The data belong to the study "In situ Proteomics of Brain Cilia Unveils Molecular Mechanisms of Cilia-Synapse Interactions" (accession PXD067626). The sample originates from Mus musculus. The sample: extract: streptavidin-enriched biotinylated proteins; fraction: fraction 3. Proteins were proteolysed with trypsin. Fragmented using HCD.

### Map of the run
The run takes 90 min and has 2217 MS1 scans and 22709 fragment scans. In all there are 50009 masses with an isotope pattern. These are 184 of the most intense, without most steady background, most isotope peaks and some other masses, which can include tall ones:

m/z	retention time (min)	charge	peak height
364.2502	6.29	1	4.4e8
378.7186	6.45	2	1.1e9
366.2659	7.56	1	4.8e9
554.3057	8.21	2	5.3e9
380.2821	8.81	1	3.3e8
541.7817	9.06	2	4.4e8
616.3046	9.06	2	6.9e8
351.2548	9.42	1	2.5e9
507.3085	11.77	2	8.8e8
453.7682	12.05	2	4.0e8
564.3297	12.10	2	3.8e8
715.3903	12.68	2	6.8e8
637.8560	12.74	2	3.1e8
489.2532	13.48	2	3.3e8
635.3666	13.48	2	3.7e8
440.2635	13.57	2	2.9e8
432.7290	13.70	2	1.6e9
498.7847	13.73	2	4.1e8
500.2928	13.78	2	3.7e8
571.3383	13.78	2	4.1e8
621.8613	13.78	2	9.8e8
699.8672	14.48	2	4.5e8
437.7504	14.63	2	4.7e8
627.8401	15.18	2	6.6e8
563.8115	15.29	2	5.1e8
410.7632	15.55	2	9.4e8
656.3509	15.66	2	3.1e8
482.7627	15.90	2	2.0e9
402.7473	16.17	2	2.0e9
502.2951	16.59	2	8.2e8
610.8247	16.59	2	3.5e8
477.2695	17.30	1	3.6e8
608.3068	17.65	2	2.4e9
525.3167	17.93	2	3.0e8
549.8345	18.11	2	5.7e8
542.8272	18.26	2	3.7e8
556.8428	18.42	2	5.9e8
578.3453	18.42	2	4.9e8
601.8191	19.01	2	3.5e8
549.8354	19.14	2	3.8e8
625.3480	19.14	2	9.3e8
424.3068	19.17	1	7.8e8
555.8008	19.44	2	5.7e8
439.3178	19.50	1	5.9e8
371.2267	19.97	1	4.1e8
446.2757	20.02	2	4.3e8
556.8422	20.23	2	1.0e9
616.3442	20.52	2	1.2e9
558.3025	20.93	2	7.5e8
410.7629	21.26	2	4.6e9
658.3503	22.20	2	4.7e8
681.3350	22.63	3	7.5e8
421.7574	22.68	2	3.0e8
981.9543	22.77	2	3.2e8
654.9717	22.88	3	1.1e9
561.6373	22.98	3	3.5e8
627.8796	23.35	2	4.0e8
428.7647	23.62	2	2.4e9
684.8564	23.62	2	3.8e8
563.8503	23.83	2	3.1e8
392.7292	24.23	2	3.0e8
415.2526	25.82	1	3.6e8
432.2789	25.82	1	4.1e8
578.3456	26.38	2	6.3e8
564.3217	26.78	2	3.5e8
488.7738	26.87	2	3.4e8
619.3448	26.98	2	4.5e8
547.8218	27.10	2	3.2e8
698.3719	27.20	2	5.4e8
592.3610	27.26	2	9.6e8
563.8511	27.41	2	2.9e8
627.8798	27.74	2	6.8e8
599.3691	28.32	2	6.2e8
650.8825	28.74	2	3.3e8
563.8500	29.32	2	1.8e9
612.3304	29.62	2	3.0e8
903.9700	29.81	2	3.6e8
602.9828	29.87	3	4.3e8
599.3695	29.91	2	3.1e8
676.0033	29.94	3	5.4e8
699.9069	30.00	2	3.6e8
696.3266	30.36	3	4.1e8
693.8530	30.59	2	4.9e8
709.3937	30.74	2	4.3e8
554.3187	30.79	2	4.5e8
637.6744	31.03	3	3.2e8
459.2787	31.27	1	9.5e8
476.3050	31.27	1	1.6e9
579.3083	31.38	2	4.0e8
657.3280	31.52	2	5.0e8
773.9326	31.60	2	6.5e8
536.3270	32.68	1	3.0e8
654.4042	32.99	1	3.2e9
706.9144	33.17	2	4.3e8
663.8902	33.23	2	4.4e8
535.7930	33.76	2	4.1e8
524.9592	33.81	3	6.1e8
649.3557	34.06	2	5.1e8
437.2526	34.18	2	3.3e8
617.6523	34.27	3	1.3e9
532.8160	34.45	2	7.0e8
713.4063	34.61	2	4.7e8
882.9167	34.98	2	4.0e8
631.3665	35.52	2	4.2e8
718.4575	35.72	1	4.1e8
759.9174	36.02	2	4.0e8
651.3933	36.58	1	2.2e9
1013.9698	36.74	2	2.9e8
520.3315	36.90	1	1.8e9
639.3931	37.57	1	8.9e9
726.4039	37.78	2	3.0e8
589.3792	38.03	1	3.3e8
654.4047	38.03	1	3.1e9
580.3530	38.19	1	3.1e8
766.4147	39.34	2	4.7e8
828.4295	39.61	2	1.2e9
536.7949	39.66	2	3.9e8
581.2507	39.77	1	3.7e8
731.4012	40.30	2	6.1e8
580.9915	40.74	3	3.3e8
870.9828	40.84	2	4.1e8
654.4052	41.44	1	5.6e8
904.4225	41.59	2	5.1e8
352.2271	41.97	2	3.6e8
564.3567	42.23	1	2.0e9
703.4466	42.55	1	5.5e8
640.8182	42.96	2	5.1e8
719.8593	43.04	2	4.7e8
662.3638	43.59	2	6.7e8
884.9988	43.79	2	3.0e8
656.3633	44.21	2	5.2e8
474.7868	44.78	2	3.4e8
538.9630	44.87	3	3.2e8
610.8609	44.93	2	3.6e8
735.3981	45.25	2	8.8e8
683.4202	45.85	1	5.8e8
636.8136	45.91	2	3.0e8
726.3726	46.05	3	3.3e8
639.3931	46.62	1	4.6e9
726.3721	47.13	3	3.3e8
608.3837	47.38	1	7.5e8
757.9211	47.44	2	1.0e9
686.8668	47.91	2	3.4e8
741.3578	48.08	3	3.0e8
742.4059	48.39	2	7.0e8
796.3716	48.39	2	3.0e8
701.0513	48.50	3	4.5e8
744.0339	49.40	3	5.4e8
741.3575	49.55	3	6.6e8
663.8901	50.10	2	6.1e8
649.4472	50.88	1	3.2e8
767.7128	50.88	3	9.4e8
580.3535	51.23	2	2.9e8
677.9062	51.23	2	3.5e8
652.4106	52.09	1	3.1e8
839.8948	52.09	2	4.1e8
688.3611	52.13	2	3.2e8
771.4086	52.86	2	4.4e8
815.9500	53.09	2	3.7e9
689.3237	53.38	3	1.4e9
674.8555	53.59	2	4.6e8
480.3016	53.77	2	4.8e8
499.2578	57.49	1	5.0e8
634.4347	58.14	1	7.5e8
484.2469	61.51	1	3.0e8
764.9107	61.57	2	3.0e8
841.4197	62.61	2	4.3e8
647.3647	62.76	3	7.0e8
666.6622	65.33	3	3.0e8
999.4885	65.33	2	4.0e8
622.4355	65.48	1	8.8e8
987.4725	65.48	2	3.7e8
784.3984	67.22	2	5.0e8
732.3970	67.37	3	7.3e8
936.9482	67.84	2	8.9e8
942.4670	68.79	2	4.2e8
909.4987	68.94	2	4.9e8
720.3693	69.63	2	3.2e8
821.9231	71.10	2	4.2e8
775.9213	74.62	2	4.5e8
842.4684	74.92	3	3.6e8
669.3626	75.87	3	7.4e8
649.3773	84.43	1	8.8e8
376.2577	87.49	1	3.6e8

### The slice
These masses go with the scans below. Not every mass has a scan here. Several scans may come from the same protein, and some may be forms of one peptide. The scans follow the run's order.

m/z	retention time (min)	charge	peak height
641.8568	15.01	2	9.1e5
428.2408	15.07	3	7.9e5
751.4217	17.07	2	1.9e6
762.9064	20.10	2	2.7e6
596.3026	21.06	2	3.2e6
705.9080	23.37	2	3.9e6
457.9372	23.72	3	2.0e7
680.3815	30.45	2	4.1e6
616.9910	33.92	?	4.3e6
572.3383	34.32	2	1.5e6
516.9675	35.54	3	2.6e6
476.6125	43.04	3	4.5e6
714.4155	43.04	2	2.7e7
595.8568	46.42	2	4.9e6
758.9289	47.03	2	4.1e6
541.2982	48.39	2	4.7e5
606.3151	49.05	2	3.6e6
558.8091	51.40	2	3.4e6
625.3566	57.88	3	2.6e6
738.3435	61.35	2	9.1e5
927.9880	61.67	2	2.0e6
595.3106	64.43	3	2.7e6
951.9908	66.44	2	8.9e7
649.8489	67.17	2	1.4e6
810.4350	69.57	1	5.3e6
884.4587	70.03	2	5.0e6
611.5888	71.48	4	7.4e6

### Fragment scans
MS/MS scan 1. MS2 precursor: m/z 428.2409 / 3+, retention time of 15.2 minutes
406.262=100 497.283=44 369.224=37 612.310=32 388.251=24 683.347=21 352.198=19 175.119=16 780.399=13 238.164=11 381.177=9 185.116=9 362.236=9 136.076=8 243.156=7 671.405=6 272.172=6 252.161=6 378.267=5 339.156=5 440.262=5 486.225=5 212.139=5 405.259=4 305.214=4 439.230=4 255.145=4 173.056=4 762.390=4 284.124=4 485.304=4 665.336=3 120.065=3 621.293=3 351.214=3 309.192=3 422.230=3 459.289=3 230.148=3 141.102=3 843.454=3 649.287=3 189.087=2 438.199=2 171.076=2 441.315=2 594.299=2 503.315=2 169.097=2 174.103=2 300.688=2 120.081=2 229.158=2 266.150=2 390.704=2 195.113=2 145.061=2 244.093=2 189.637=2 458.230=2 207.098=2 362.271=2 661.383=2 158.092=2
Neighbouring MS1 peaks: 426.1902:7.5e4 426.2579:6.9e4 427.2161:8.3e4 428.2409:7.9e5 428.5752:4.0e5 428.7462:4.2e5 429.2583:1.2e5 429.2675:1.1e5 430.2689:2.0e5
Putative IDs:
- (tmtpro)-TPPAN(deam)GAPPR (99%)
Fragment matches:
141.102,int PA-CO
145.061,int N(deam)G-CO
158.092,y1-NH3
169.097,int PA
173.056,int N(deam)G
175.119,y1
185.116,y3++
195.113,int PP
244.093,int AN(deam)G
255.145,y2-NH3
266.150,int PPA
272.172,y2
284.124,int PAN(deam)
305.214,intact tag
351.214,y3-H2O
352.198,y3-NH3
369.224,y3
378.267,a1
381.177,int PPAN(deam)
390.704,y8++
406.262,b1
438.199,int PPAN(deam)G
439.230,y9++
440.262,y4
485.304,b2-H2O
497.283,y5
503.315,b2
612.310,y6
671.405,b4
683.347,y7
780.399,y8
843.454,b6

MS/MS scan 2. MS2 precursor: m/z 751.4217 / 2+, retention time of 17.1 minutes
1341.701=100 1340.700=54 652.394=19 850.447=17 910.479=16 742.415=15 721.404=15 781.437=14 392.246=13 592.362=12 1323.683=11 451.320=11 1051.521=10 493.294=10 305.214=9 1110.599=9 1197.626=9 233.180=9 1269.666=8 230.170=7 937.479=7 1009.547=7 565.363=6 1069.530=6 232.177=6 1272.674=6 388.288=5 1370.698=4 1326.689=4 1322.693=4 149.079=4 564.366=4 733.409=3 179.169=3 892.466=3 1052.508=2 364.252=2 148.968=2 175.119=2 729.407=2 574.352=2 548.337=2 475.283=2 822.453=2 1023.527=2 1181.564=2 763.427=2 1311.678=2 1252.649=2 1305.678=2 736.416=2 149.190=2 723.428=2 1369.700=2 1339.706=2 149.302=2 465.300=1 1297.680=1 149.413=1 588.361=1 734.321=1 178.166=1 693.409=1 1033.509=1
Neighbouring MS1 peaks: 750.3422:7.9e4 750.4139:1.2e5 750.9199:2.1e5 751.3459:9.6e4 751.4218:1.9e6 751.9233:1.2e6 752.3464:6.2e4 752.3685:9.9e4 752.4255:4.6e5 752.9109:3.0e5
Putative IDs:
- (tmtpro)-STVEESNK(tmtpro) (99%)
Fragment matches:
305.214,intact tag
364.252,a1
392.246,b1
451.320,y1
465.300,a2
475.283,b2-H2O
493.294,b2
548.337,y2-NH3
564.366,a3
565.363,y2
574.352,b3-H2O
592.362,b3
652.394,y3
693.409,a4
721.404,b4
742.415,p-H2O++
763.427,y4-H2O
781.437,y4
822.453,a5
850.447,b5
892.466,y5-H2O
910.479,y5
937.479,b6
1009.547,y6
1023.527,a7
1033.509,b7-H2O
1051.521,b7
1110.599,y7

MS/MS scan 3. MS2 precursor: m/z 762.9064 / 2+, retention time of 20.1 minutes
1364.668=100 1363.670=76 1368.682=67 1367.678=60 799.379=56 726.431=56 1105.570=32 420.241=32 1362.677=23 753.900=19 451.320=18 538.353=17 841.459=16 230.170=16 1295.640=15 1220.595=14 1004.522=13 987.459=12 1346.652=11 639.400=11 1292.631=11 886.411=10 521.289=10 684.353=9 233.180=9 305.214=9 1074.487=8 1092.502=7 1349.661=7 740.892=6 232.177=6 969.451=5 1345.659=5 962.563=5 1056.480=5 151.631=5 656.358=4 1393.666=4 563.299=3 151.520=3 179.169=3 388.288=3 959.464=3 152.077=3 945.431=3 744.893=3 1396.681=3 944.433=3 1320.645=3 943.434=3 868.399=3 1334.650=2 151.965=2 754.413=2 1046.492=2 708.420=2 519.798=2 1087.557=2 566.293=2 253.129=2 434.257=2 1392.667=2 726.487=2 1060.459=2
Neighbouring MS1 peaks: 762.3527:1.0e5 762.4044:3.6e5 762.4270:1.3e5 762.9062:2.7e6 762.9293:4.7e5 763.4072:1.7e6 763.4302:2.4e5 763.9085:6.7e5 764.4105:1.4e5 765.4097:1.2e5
Putative IDs:
- (tmtpro)-DTYDSTSK(tmtpro) (99%)
Fragment matches:
305.214,intact tag
420.241,b1
451.320,y1
521.289,b2
538.353,y2
639.400,y3
656.358,a3
684.353,b3
708.420,y4-H2O
726.431,y4
753.900,p-H2O++
799.379,b4
841.459,y5
868.399,b5-H2O
886.411,b5
959.464,a6
969.451,b6-H2O
987.459,b6
1004.522,y6
1046.492,a7
1056.480,b7-H2O
1074.487,b7
1087.557,y7-H2O
1105.570,y7

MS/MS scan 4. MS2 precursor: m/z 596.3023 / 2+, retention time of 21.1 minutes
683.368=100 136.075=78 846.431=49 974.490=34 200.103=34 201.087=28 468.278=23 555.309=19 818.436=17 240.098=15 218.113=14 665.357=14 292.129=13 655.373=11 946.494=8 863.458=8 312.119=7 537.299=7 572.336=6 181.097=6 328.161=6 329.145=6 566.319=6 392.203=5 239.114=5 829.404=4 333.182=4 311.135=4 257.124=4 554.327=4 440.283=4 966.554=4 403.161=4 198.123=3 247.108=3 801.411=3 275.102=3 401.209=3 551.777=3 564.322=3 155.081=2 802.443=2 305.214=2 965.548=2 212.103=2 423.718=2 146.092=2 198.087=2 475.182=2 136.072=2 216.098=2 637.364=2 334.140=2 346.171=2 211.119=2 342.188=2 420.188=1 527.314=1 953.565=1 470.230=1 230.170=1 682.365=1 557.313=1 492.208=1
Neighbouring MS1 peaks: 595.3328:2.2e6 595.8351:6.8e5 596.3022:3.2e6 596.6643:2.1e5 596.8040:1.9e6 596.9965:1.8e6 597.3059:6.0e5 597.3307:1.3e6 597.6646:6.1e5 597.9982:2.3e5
Putative IDs:
- (tmtpro)-YSQYQQA (98%)
Fragment matches:
136.075,Y immonium
198.087,int SQ-H2O
200.103,y2-H2O
201.087,y2-NH3
216.098,int SQ
218.113,y2
257.124,int QQ
292.129,int QY
305.214,intact tag
328.161,y3-H2O
329.145,y3-NH3
346.171,y3
420.188,int QYQ
440.283,a1
468.278,b1
492.208,y4-NH3
527.314,a2
537.299,b2-H2O
555.309,b2
655.373,a3
665.357,b3-H2O
683.368,b3
818.436,a4
829.404,b4-NH3
846.431,b4
946.494,a5
974.490,b5

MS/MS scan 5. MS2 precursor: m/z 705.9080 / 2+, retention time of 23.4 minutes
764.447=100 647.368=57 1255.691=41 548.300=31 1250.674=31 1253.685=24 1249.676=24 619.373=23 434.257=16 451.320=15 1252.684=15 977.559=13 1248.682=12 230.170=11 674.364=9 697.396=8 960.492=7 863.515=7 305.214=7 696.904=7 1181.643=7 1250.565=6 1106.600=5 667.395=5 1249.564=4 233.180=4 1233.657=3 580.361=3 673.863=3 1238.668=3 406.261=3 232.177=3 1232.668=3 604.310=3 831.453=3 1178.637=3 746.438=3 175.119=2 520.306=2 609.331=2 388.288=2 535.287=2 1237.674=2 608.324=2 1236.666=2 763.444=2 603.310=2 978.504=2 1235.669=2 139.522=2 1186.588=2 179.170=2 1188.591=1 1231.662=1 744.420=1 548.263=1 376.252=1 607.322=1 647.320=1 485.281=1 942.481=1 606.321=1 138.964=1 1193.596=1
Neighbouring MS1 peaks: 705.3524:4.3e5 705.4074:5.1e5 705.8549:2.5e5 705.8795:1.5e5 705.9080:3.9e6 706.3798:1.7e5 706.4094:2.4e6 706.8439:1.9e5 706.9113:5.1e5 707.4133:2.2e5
Putative IDs:
- (tmtpro)-ENVPSEK(tmtpro) (99%)
Fragment matches:
305.214,intact tag
406.261,a1
434.257,b1
451.320,y1
520.306,a2
548.300,b2
580.361,y2
619.373,a3
647.368,b3
667.395,y3
696.904,p-H2O++
697.396,p-NH3++
744.420,b4
746.438,y4-H2O
764.447,y4
831.453,b5
863.515,y5
942.481,b6-H2O
960.492,b6
977.559,y6

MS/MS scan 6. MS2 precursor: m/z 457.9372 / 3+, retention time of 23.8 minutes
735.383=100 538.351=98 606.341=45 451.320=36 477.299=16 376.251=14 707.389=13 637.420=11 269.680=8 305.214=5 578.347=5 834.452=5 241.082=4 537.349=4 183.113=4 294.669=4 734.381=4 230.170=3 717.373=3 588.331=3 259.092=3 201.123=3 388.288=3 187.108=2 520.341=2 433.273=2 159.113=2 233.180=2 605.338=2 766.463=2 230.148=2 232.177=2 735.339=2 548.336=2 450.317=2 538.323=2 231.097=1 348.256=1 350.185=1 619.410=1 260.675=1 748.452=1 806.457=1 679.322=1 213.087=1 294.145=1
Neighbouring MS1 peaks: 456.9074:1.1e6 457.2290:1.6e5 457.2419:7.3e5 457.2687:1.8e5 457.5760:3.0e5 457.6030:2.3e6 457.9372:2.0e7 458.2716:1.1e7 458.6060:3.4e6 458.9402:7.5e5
Putative IDs:
- (tmtpro)-ATEEVSK(tmtpro) (99%)
Fragment matches:
159.113,int VS-CO
187.108,int VS
213.087,int TE-H2O
231.097,int TE
241.082,int EE-H2O
259.092,int EE
260.675,y2-H2O++
269.680,y2++
305.214,intact tag
348.256,a1
376.251,b1
451.320,y1
477.299,b2
520.341,y2-H2O
538.351,y2
578.347,a3
588.331,b3-H2O
606.341,b3
619.410,y3-H2O
637.420,y3
707.389,a4
717.373,b4-H2O
735.383,b4
748.452,y4-H2O
766.463,y4
806.457,a5
834.452,b5

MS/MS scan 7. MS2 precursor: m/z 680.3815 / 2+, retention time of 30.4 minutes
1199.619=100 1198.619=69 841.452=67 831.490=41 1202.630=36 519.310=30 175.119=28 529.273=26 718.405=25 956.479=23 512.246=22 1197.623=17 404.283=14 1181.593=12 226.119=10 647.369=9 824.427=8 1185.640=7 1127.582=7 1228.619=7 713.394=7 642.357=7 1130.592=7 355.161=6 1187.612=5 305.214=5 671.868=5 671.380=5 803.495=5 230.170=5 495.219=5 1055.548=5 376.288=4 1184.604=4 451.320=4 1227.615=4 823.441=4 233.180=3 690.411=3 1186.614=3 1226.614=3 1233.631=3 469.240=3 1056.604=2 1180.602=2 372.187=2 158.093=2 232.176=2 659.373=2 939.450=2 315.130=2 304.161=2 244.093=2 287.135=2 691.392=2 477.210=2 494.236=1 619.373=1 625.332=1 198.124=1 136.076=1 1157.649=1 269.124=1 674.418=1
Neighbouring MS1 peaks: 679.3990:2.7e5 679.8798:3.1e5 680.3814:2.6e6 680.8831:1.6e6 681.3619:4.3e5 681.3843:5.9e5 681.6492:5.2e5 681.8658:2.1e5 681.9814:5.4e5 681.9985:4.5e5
Putative IDs:
- (tmtpro)-VDQALPQER (99%)
Fragment matches:
158.093,y1-NH3
175.119,y1
198.124,int PQ-CO
226.119,int PQ
244.093,int DQ
287.135,y2-NH3
304.161,y2
305.214,intact tag
315.130,int DQA
355.161,int PQE
376.288,a1
404.283,b1
512.246,y4-NH3
519.310,b2
529.273,y4
619.373,a3
625.332,y5-NH3
642.357,y5
647.369,b3
671.380,p-H2O++
671.868,p-NH3++
690.411,a4
713.394,y6
718.405,b4
803.495,a5
823.441,y7-H2O
824.427,y7-NH3
831.490,b5
841.452,y7
939.450,y8-NH3
956.479,y8
1056.604,b7
1157.649,a8
1185.640,b8

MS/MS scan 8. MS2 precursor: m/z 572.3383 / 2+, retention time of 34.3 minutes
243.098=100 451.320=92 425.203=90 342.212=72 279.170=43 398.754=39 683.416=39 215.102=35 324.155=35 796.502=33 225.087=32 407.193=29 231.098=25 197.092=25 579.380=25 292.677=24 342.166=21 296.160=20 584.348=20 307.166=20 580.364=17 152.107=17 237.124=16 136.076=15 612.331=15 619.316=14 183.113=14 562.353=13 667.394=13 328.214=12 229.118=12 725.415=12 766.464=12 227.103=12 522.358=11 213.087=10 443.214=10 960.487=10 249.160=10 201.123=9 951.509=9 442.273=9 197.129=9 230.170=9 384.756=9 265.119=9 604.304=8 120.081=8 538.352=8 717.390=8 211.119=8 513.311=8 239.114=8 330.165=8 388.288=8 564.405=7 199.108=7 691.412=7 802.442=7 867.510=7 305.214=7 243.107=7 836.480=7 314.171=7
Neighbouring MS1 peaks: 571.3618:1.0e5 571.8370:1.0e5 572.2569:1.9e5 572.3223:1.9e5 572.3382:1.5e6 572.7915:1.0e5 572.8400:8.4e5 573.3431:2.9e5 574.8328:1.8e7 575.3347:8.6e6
Putative IDs:
- (tmtpro)-HAAVLVET (90%)
Fragment matches:
231.098,y2-H2O
305.214,intact tag
330.165,y3-H2O
342.212,b4++
398.754,b5++
442.273,b1
513.311,b2
584.348,b3
683.416,b4
796.502,b5

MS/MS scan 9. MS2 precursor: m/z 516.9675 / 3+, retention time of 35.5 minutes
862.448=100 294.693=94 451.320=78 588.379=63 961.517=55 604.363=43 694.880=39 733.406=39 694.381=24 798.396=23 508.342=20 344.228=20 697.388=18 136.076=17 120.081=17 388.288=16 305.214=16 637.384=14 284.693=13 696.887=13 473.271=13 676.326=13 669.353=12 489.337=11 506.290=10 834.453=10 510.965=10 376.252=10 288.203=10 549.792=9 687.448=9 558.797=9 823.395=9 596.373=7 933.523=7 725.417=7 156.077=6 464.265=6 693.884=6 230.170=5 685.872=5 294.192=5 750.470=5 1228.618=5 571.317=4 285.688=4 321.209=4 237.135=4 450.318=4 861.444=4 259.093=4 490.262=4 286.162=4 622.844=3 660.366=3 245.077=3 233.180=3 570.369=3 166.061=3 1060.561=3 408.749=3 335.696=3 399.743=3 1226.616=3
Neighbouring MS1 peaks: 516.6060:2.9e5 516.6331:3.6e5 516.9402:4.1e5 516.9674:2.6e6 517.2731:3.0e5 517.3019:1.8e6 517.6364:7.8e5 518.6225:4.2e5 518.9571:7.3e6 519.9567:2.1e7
Putative IDs:
- (tmtpro)-ALDEEVHK(tmtpro) (99%)
Fragment matches:
237.135,int VH
245.077,int DE
259.093,int EE
294.693,y2++
305.214,intact tag
344.228,y3++
376.252,b1
399.743,y4-H2O++
408.749,y4++
451.320,y1
464.265,y5-H2O++
473.271,y5++
489.337,b2
510.965,p-H2O+++
549.792,b7++
570.369,y2-H2O
588.379,y2
604.363,b3
687.448,y3
733.406,b4
834.453,a5
862.448,b5
933.523,a6
961.517,b6
1060.561,y6

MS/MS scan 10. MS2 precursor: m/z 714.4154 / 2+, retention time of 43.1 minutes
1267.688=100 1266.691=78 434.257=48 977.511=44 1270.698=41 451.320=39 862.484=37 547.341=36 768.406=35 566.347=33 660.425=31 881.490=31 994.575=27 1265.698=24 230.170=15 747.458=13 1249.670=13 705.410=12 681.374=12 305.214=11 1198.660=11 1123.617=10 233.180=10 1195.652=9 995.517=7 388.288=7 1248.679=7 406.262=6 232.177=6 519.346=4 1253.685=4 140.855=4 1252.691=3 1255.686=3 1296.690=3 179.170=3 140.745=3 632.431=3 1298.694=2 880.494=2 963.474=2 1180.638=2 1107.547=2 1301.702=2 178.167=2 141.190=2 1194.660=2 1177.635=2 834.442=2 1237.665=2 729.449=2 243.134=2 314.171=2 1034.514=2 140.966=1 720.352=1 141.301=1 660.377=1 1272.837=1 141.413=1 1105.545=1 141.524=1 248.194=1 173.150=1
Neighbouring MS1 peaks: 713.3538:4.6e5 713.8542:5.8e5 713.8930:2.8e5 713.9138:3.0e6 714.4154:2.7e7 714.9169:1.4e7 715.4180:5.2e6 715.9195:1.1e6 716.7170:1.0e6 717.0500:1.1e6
Putative IDs:
- (tmtpro)-EILSDDK(tmtpro) (99%)
Fragment matches:
305.214,intact tag
406.262,a1
434.257,b1
451.320,y1
519.346,a2
547.341,b2
566.347,y2
632.431,a3
660.425,b3
681.374,y3
705.410,p-H2O++
729.449,b4-H2O
747.458,b4
768.406,y4
862.484,b5
881.490,y5
977.511,b6
994.575,y6

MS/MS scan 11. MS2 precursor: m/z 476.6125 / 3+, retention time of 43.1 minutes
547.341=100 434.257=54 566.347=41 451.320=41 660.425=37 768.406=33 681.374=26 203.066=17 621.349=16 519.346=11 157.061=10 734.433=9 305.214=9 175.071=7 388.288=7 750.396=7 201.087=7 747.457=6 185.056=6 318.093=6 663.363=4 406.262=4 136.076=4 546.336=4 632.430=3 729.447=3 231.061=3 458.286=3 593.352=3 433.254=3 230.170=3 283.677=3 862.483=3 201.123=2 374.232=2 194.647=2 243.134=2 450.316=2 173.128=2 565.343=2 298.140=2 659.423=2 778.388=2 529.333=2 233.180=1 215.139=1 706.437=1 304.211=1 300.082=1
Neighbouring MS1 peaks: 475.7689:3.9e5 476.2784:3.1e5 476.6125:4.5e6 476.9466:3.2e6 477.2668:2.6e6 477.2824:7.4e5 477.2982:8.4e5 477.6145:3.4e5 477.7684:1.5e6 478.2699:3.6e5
Same neutral mass as scan 10, in a different charge state and at about the same time. Shared peaks include scan 10's b2, b3, b4, b5, y1, y2, y3 and y4.
Putative IDs:
- (tmtpro)-EILSDDK(tmtpro) (99%)
Fragment matches:
173.128,int LS-CO
175.071,int SD-CO
185.056,int SD-H2O
201.123,int LS
203.066,int SD
231.061,int DD
283.677,y2++
300.082,int SDD-H2O
305.214,intact tag
318.093,int SDD
406.262,a1
434.257,b1
451.320,y1
519.346,a2
529.333,b2-H2O
547.341,b2
566.347,y2
632.430,a3
660.425,b3
663.363,y3-H2O
681.374,y3
729.447,b4-H2O
747.457,b4
750.396,y4-H2O
768.406,y4
862.483,b5

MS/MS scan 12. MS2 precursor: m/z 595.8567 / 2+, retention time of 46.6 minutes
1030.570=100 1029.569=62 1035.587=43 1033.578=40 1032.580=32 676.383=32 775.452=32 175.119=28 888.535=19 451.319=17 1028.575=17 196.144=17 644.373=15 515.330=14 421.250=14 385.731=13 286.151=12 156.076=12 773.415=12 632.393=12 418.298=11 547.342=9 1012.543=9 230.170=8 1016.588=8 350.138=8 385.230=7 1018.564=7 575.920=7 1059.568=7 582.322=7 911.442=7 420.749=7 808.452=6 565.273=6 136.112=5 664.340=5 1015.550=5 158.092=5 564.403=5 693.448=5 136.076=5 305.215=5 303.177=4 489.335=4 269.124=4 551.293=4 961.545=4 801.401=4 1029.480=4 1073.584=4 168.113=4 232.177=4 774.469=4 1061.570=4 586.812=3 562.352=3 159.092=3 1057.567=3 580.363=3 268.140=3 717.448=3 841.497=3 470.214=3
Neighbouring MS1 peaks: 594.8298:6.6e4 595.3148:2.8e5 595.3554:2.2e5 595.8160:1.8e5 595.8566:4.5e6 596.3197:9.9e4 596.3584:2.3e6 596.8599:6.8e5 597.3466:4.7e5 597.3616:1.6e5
Putative IDs:
- (tmtpro)-IEEVIQR (50%)
- (tmtpro)-IEEVLQR (50%)
Fragment matches under the best match:
158.092,y1-NH3
175.119,y1
286.151,y2-NH3
303.177,y2
305.215,intact tag
418.298,b1
515.330,y4
547.342,b2
644.373,y5
676.383,b3
773.415,y6
775.452,b4
888.535,b5
1016.588,b6

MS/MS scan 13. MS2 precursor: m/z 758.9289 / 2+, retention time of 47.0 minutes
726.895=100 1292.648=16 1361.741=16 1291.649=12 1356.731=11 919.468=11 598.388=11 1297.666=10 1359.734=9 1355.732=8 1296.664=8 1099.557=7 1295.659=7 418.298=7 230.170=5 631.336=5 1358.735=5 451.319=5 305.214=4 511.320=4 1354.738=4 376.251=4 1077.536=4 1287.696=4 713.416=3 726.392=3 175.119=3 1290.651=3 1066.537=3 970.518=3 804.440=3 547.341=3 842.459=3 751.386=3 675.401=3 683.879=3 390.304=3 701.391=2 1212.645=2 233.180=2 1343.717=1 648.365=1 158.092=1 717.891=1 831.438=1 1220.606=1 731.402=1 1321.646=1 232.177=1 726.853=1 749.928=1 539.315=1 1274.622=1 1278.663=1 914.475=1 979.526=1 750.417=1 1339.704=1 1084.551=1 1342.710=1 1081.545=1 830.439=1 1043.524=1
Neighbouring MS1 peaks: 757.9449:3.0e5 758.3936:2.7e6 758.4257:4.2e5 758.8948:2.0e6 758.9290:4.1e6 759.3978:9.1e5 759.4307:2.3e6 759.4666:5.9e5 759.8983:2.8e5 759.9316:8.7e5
Putative IDs:
- (tmtpro)-IEQEDFK(tmtpro) (99%)
Fragment matches:
305.214,intact tag
390.304,a1
418.298,b1
451.319,y1
547.341,b2
598.388,y2
675.401,b3
713.416,y3
749.928,p-H2O++
750.417,p-NH3++
804.440,b4
842.459,y4
919.468,b5
970.518,y5
1066.537,b6
1081.545,y6-H2O
1099.557,y6

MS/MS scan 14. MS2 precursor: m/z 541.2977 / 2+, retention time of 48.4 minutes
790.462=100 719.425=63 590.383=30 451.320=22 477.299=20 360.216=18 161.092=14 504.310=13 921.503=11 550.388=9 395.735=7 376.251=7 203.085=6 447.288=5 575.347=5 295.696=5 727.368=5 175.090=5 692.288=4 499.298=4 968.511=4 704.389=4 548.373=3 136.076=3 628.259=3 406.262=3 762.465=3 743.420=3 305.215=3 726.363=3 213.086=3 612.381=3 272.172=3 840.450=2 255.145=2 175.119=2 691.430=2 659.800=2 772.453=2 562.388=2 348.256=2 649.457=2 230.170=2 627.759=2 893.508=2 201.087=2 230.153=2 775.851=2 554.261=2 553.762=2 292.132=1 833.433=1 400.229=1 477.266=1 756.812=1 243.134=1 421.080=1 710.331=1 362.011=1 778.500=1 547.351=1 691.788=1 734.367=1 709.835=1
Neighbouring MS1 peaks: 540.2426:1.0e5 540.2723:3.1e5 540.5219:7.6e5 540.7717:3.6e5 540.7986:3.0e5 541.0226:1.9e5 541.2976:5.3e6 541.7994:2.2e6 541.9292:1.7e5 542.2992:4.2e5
Putative IDs:
- (tmtpro)-TAIEAMAA (99%)
Fragment matches:
161.092,y2
175.090,int AM-CO
201.087,int EA
203.085,int AM
243.134,int IE
292.132,y3
305.215,intact tag
406.262,b1
477.299,b2
562.388,a3
590.383,b3
691.430,a4
719.425,b4
762.465,a5
772.453,b5-H2O
790.462,b5
893.508,a6
921.503,b6

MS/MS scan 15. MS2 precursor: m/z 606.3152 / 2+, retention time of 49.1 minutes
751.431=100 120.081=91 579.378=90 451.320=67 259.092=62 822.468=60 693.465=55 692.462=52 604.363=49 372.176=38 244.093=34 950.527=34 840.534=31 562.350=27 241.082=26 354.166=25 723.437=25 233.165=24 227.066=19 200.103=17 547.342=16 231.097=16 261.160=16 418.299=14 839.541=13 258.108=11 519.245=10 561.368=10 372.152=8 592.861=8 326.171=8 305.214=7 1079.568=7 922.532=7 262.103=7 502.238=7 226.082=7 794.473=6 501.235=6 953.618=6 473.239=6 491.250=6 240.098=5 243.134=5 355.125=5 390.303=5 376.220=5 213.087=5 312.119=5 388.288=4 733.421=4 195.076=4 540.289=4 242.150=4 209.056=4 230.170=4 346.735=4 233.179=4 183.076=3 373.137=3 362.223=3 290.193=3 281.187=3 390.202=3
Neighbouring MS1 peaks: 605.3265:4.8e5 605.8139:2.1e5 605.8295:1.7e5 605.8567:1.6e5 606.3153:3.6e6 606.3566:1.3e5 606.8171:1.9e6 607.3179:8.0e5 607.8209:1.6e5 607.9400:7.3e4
Putative IDs:
- (tmtpro)-LEGFAQEN (99%)
Fragment matches:
120.081,F immonium
244.093,y2-H2O
262.103,y2
305.214,intact tag
372.152,y3-H2O
373.137,y3-NH3
390.303,a1
418.299,b1
547.342,b2
604.363,b3
723.437,a4
733.421,b4-H2O
751.431,b4
794.473,a5
822.468,b5
922.532,a6
950.527,b6
1079.568,b7

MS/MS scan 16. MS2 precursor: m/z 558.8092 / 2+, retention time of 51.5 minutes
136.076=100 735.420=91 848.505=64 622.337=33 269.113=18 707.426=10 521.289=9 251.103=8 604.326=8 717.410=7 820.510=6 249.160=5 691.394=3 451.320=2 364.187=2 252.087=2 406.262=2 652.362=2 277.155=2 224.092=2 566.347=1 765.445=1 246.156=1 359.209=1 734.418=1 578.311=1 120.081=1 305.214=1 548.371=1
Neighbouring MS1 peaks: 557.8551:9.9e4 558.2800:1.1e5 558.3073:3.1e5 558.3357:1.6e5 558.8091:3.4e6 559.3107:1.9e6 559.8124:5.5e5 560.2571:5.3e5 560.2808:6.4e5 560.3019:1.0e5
Putative IDs:
- (tmtpro)-TDTLLYS (98%)
Fragment matches:
136.076,Y immonium
249.160,int LY-CO
251.103,y2-H2O
269.113,y2
277.155,int LY
305.214,intact tag
364.187,y3-H2O
406.262,b1
521.289,b2
604.326,b3-H2O
622.337,b3
707.426,a4
717.410,b4-H2O
735.420,b4
820.510,a5
848.505,b5

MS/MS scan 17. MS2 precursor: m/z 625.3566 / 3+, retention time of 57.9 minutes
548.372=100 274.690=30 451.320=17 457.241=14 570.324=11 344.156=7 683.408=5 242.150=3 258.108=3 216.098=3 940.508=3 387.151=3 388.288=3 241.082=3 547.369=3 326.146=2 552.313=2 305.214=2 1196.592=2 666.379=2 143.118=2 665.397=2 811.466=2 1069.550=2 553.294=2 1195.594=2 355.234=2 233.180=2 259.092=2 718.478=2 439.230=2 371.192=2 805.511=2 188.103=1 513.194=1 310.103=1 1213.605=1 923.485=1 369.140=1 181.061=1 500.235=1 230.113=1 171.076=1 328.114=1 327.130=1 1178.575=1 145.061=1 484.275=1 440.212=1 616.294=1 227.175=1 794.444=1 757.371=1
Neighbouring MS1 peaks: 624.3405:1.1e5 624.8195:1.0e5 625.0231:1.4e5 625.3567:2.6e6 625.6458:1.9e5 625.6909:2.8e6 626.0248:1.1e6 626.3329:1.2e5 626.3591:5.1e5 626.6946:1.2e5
Putative IDs:
- NTQIIIQEESGIPK(tmtpro) (99%)
Fragment matches:
145.061,int SG
188.103,a2
216.098,b2
227.175,int II
230.113,int TQ
241.082,int EE-H2O
242.150,int QI
258.108,int QE
259.092,int EE
274.690,y2++
305.214,intact tag
326.146,b3-H2O
327.130,b3-NH3
344.156,b3
355.234,int QII
369.140,int QEE-H2O
371.192,int IQE
387.151,int QEE
439.230,b4-H2O
440.212,b4-NH3
451.320,y1
457.241,b4
484.275,int IIQE
500.235,int IQEE
548.372,y2
552.313,b5-H2O
553.294,b5-NH3
570.324,b5
665.397,b6-H2O
666.379,b6-NH3
683.408,b6
718.478,y4
794.444,b7-NH3
805.511,y5
811.466,b7
923.485,b8-NH3
940.508,b8
1069.550,b9
1195.594,b11-H2O
1196.592,b11-H2O isotope
1213.605,b11

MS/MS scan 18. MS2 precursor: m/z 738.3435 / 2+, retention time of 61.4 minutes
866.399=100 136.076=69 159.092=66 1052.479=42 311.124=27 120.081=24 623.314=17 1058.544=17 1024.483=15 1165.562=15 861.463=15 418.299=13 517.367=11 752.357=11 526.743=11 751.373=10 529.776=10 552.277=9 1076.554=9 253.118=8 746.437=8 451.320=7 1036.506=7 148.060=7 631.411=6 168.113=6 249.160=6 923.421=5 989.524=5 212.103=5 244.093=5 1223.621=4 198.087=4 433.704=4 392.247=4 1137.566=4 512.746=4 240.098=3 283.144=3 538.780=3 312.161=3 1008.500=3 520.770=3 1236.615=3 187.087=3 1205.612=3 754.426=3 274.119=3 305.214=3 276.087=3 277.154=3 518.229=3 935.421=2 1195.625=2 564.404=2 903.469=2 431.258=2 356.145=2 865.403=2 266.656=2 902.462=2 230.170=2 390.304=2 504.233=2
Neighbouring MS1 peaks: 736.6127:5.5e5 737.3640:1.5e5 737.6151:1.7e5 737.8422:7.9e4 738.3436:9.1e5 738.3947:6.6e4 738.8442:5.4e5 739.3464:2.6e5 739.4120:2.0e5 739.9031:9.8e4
Putative IDs:
- (tmtpro)-SC(cam)AQN(deam)WIYE (90%)
- (tmtpro)-SC(cam)AQ(deam)NWIYE (10%)
Fragment matches under the best match:
136.076,Y immonium
148.060,y1
159.092,W immonium
244.093,int QN(deam)
249.160,int IY-CO
277.154,int IY
305.214,intact tag
311.124,y2
392.247,b1
552.277,b2
623.314,b3
751.373,b4
866.399,b5
1024.483,a6
1052.479,b6
1137.566,a7
1165.562,b7

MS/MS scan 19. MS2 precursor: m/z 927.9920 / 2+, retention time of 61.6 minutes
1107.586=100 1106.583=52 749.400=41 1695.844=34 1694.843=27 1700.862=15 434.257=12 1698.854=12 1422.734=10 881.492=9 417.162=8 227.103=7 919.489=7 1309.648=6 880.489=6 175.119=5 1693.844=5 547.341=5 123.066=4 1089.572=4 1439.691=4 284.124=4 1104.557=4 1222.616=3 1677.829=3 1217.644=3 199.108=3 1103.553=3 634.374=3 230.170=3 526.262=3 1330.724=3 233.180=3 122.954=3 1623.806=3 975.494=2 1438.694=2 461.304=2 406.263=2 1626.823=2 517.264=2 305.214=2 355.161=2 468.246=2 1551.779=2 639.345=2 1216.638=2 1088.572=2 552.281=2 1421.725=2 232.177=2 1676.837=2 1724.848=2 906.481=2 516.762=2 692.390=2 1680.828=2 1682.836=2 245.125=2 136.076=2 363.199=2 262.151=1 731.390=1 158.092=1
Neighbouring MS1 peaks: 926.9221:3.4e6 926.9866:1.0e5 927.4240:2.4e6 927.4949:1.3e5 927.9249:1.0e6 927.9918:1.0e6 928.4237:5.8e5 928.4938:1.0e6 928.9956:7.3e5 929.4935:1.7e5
Putative IDs:
- (tmtpro)-ELSDPEGAIIYTSR (99%)
Fragment matches:
136.076,Y immonium
158.092,y1-NH3
175.119,y1
245.125,y2-NH3
262.151,y2
284.124,int PEG
305.214,intact tag
355.161,int PEGA
363.199,y3
406.263,a1
434.257,b1
468.246,int PEGAI
526.262,y4
547.341,b2
634.374,b3
639.345,y5
731.390,b4-H2O
749.400,b4
880.489,y8
975.494,b6
1088.572,y10-H2O
1103.553,b8
1104.557,b8 isotope
1106.583,y10
1216.638,b9
1421.725,y13

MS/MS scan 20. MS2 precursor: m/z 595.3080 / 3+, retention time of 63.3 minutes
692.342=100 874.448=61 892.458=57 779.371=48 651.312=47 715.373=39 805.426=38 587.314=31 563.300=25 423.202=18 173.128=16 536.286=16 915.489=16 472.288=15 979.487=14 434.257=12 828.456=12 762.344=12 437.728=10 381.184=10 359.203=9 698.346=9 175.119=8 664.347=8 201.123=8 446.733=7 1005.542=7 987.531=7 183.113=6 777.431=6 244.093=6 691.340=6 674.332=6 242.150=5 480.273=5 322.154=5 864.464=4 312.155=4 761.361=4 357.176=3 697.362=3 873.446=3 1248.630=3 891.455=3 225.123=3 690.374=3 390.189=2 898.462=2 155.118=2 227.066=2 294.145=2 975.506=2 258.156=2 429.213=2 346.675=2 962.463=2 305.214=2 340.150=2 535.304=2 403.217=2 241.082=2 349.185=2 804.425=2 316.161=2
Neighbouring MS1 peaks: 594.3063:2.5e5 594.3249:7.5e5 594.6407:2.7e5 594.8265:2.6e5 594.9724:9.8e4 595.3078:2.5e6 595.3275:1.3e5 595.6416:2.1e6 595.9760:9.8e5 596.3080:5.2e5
Putative IDs:
- (tmtpro)-EEELSLQDITM(ox)R (99%)
Fragment matches:
173.128,int LS-CO
175.119,y1
183.113,int LS-H2O
201.123,int LS
242.150,int LQ
244.093,int QD
258.156,y2-CH4SO
305.214,intact tag
322.154,y2
357.176,int LQD
359.203,y3-CH4SO
381.184,y6-H2O++
390.189,y6++
423.202,y3
434.257,b1
437.728,y7-H2O++
446.733,y7++
472.288,y4-CH4SO
535.304,a2
536.286,y4
563.300,b2
587.314,y5-CH4SO
651.312,y5
664.347,a3
674.332,b3-H2O
692.342,b3
715.373,y6-CH4SO
761.361,y6-H2O
762.344,y6-NH3
777.431,a4
779.371,y6
805.426,b4
828.456,y7-CH4SO
864.464,a5
874.448,b5-H2O
892.458,b5
915.489,y8-CH4SO
962.463,y8-NH3
979.487,y8
987.531,b6-H2O
1005.542,b6
1248.630,b8

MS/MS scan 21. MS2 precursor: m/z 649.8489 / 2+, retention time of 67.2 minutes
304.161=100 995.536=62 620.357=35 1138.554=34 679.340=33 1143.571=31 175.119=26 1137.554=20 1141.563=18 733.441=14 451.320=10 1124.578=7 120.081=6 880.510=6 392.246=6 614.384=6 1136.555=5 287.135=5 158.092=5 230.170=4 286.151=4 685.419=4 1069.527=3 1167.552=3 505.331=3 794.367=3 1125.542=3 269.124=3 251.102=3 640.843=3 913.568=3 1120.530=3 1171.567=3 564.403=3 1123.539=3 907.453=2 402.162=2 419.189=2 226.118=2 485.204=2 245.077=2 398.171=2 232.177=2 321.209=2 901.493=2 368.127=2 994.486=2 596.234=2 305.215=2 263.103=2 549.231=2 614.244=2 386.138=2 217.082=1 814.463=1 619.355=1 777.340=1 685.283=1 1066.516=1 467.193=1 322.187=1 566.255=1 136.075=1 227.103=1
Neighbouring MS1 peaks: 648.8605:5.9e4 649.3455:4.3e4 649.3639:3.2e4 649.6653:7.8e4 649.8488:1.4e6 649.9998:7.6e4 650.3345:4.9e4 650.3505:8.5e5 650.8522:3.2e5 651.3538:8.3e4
Putative IDs:
- (tmtpro)-SLDIFDER (99%)
Fragment matches:
120.081,F immonium
158.092,y1-NH3
175.119,y1
217.082,int DE-CO
245.077,int DE
263.103,int FD
286.151,y2-H2O
287.135,y2-NH3
304.161,y2
305.215,intact tag
392.246,b1
402.162,y3-NH3
419.189,y3
505.331,b2
549.231,y4-NH3
566.255,y4
620.357,b3
640.843,p-H2O++
679.340,y5
733.441,b4
777.340,y6-NH3
794.367,y6
880.510,b5
907.453,y7
995.536,b6
1124.578,b7

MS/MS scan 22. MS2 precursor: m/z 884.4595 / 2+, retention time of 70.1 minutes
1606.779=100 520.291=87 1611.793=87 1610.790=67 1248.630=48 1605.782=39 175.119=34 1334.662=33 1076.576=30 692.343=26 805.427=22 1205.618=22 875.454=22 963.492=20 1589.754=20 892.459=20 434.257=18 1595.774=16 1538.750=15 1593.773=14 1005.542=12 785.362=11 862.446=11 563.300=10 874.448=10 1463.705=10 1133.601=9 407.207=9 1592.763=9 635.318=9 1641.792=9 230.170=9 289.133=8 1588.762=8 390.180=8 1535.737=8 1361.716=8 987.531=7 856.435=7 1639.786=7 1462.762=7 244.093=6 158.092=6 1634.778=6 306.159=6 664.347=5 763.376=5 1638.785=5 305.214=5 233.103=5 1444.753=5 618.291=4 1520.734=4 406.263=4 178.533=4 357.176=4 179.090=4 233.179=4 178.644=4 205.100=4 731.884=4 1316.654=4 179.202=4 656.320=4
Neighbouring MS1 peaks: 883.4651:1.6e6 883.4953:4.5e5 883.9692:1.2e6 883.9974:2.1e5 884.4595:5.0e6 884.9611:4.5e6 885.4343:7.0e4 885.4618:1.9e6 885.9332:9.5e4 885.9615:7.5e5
Compared with scan 20, the neutral mass is about 16.00 Da lighter. The peaks in common include that scan's b1, b2, b3, b4, b5, b6, b8 and y1. Shifted by that mass: scan 20's y2 to 306.159, y3 to 407.207, y4 to 520.291, y5 to 635.318, y6 to 763.376.
Putative IDs:
- (tmtpro)-EEELSLQDITMR (99%)
Fragment matches:
158.092,y1-NH3
175.119,y1
244.093,int QD
289.133,y2-NH3
305.214,intact tag
306.159,y2
357.176,int LQD
390.180,y3-NH3
406.263,a1
407.207,y3
434.257,b1
520.291,y4
563.300,b2
618.291,y5-NH3
635.318,y5
664.347,a3
692.343,b3
763.376,y6
805.427,b4
874.448,b5-H2O
875.454,p-H2O++
892.459,b5
963.492,y8
987.531,b6-H2O
1005.542,b6
1076.576,y9
1133.601,b7
1205.618,y10
1248.630,b8
1316.654,y11-H2O
1334.662,y11
1361.716,b9
1444.753,b10-H2O
1462.762,b10

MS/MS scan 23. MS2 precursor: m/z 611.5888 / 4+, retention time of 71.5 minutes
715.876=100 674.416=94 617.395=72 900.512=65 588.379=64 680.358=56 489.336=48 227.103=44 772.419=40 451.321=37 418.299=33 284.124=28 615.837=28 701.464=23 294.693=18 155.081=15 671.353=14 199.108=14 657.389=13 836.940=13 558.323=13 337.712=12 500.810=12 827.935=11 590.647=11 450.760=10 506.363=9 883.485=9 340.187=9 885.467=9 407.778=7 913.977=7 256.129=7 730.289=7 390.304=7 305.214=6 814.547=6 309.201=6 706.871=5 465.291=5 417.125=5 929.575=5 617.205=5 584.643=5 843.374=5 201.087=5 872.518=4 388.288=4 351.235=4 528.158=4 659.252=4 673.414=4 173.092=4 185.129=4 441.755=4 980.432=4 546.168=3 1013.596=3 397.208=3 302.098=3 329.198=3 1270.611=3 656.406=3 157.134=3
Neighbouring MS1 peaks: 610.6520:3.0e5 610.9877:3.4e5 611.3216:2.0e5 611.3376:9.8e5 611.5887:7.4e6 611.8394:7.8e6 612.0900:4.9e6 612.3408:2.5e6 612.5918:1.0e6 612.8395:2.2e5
Putative IDs:
- (tmtpro)-LAQGPELAEDDADLLHK(tmtpro) (99%)
Fragment matches:
155.081,int GP
157.134,int LA-CO
173.092,int AE-CO
185.129,int LA
199.108,int PE-CO
201.087,int AE
227.103,int PE
284.124,int GPE
294.693,y2++
302.098,int DDA
305.214,intact tag
340.187,int PEL
351.235,y3++
390.304,a1
397.208,int GPEL
407.778,y4++
417.125,int DDAD
418.299,b1
451.321,y1
465.291,y5++
489.336,b2
500.810,y6++
558.323,y7++
588.379,y2
590.647,y13+++
615.837,y8++
617.395,b3
656.406,b4-H2O
657.389,b4-NH3
671.353,y9-H2O++
674.416,b4
680.358,y9++
701.464,y3
706.871,y10-H2O++
715.876,y10++
772.419,y11++
814.547,y4
827.935,y12-H2O++
836.940,y12++
872.518,a6
883.485,b6-NH3
885.467,y13++
900.512,b6
913.977,y14++
929.575,y5
1013.596,b7

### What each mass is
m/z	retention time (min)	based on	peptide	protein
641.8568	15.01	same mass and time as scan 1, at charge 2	(tmtpro)-TPPAN(deam)GAPPR	Prrt2
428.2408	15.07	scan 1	(tmtpro)-TPPAN(deam)GAPPR	Prrt2
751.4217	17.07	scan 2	(tmtpro)-STVEESNK(tmtpro)	Mmut
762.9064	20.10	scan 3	(tmtpro)-DTYDSTSK(tmtpro)	Inpp5e
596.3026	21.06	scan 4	(tmtpro)-YSQYQQA	Prmt5
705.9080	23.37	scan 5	(tmtpro)-ENVPSEK(tmtpro)	a variant or close relative of Rapgef4
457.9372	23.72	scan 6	(tmtpro)-ATEEVSK(tmtpro)	Cab39
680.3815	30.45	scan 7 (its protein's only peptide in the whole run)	(tmtpro)-VDQALPQER	Dip2c (rests on one peptide)
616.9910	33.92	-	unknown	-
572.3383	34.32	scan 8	(tmtpro)-HAAVLVET	Clasp2
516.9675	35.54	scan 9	(tmtpro)-ALDEEVHK(tmtpro)	Gfpt1
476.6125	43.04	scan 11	(tmtpro)-EILSDDK(tmtpro)	Clasp2 (or a close relative)
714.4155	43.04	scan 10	(tmtpro)-EILSDDK(tmtpro)	Clasp2 (or a close relative)
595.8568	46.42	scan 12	(tmtpro)-IEEVIQR (I or L uncertain)	Sec22b (or a close relative)
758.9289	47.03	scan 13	(tmtpro)-IEQEDFK(tmtpro)	Rapgef4
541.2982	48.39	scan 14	(tmtpro)-TAIEAMAA	Mmut
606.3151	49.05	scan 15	(tmtpro)-LEGFAQEN	Grm5
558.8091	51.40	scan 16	(tmtpro)-TDTLLYS	Gucy1b1
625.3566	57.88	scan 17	NTQIIIQEESGIPK(tmtpro)	Mmut
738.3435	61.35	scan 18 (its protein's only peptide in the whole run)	(tmtpro)-SC(cam)AQN(deam)WIYE (site uncertain)	Nme1 (rests on one peptide)
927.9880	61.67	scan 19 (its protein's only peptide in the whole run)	(tmtpro)-ELSDPEGAIIYTSR	Pfas (rests on one peptide)
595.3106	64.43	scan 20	(tmtpro)-EEELSLQDITM(ox)R	Wasf1
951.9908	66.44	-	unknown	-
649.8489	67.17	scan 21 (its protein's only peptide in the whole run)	(tmtpro)-SLDIFDER	Ccnyl1 (rests on one peptide)
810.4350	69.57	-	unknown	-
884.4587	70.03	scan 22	(tmtpro)-EEELSLQDITMR	Wasf1
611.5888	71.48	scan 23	(tmtpro)-LAQGPELAEDDADLLHK(tmtpro)	Wasf1

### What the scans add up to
- Scans 2, 14 and 17: 3 peptides of Methylmalonyl-CoA mutase, mitochondrial (Mmut, P16332). These scans cover residues 112-119, 368-375 and 405-418 of its 748 residues.
- Scans 5 and 13: 2 peptides of Rap guanine nucleotide exchange factor 4 (Rapgef4, Q9EQZ6) or of its close relatives.
- Scans 8, 10 and 11: 2 peptides of CLIP-associating protein 2 (Clasp2, Q8BRT1). These scans cover residues 103-109 and 257-264 of its 1286 residues. 1 of the peptides could also come from a close relative.
- Scans 20, 22 and 23: 2 peptides of Actin-binding protein WASF1 (Wasf1, Q8R5H6). These scans cover residues 87-98 and 207-223 of its 559 residues.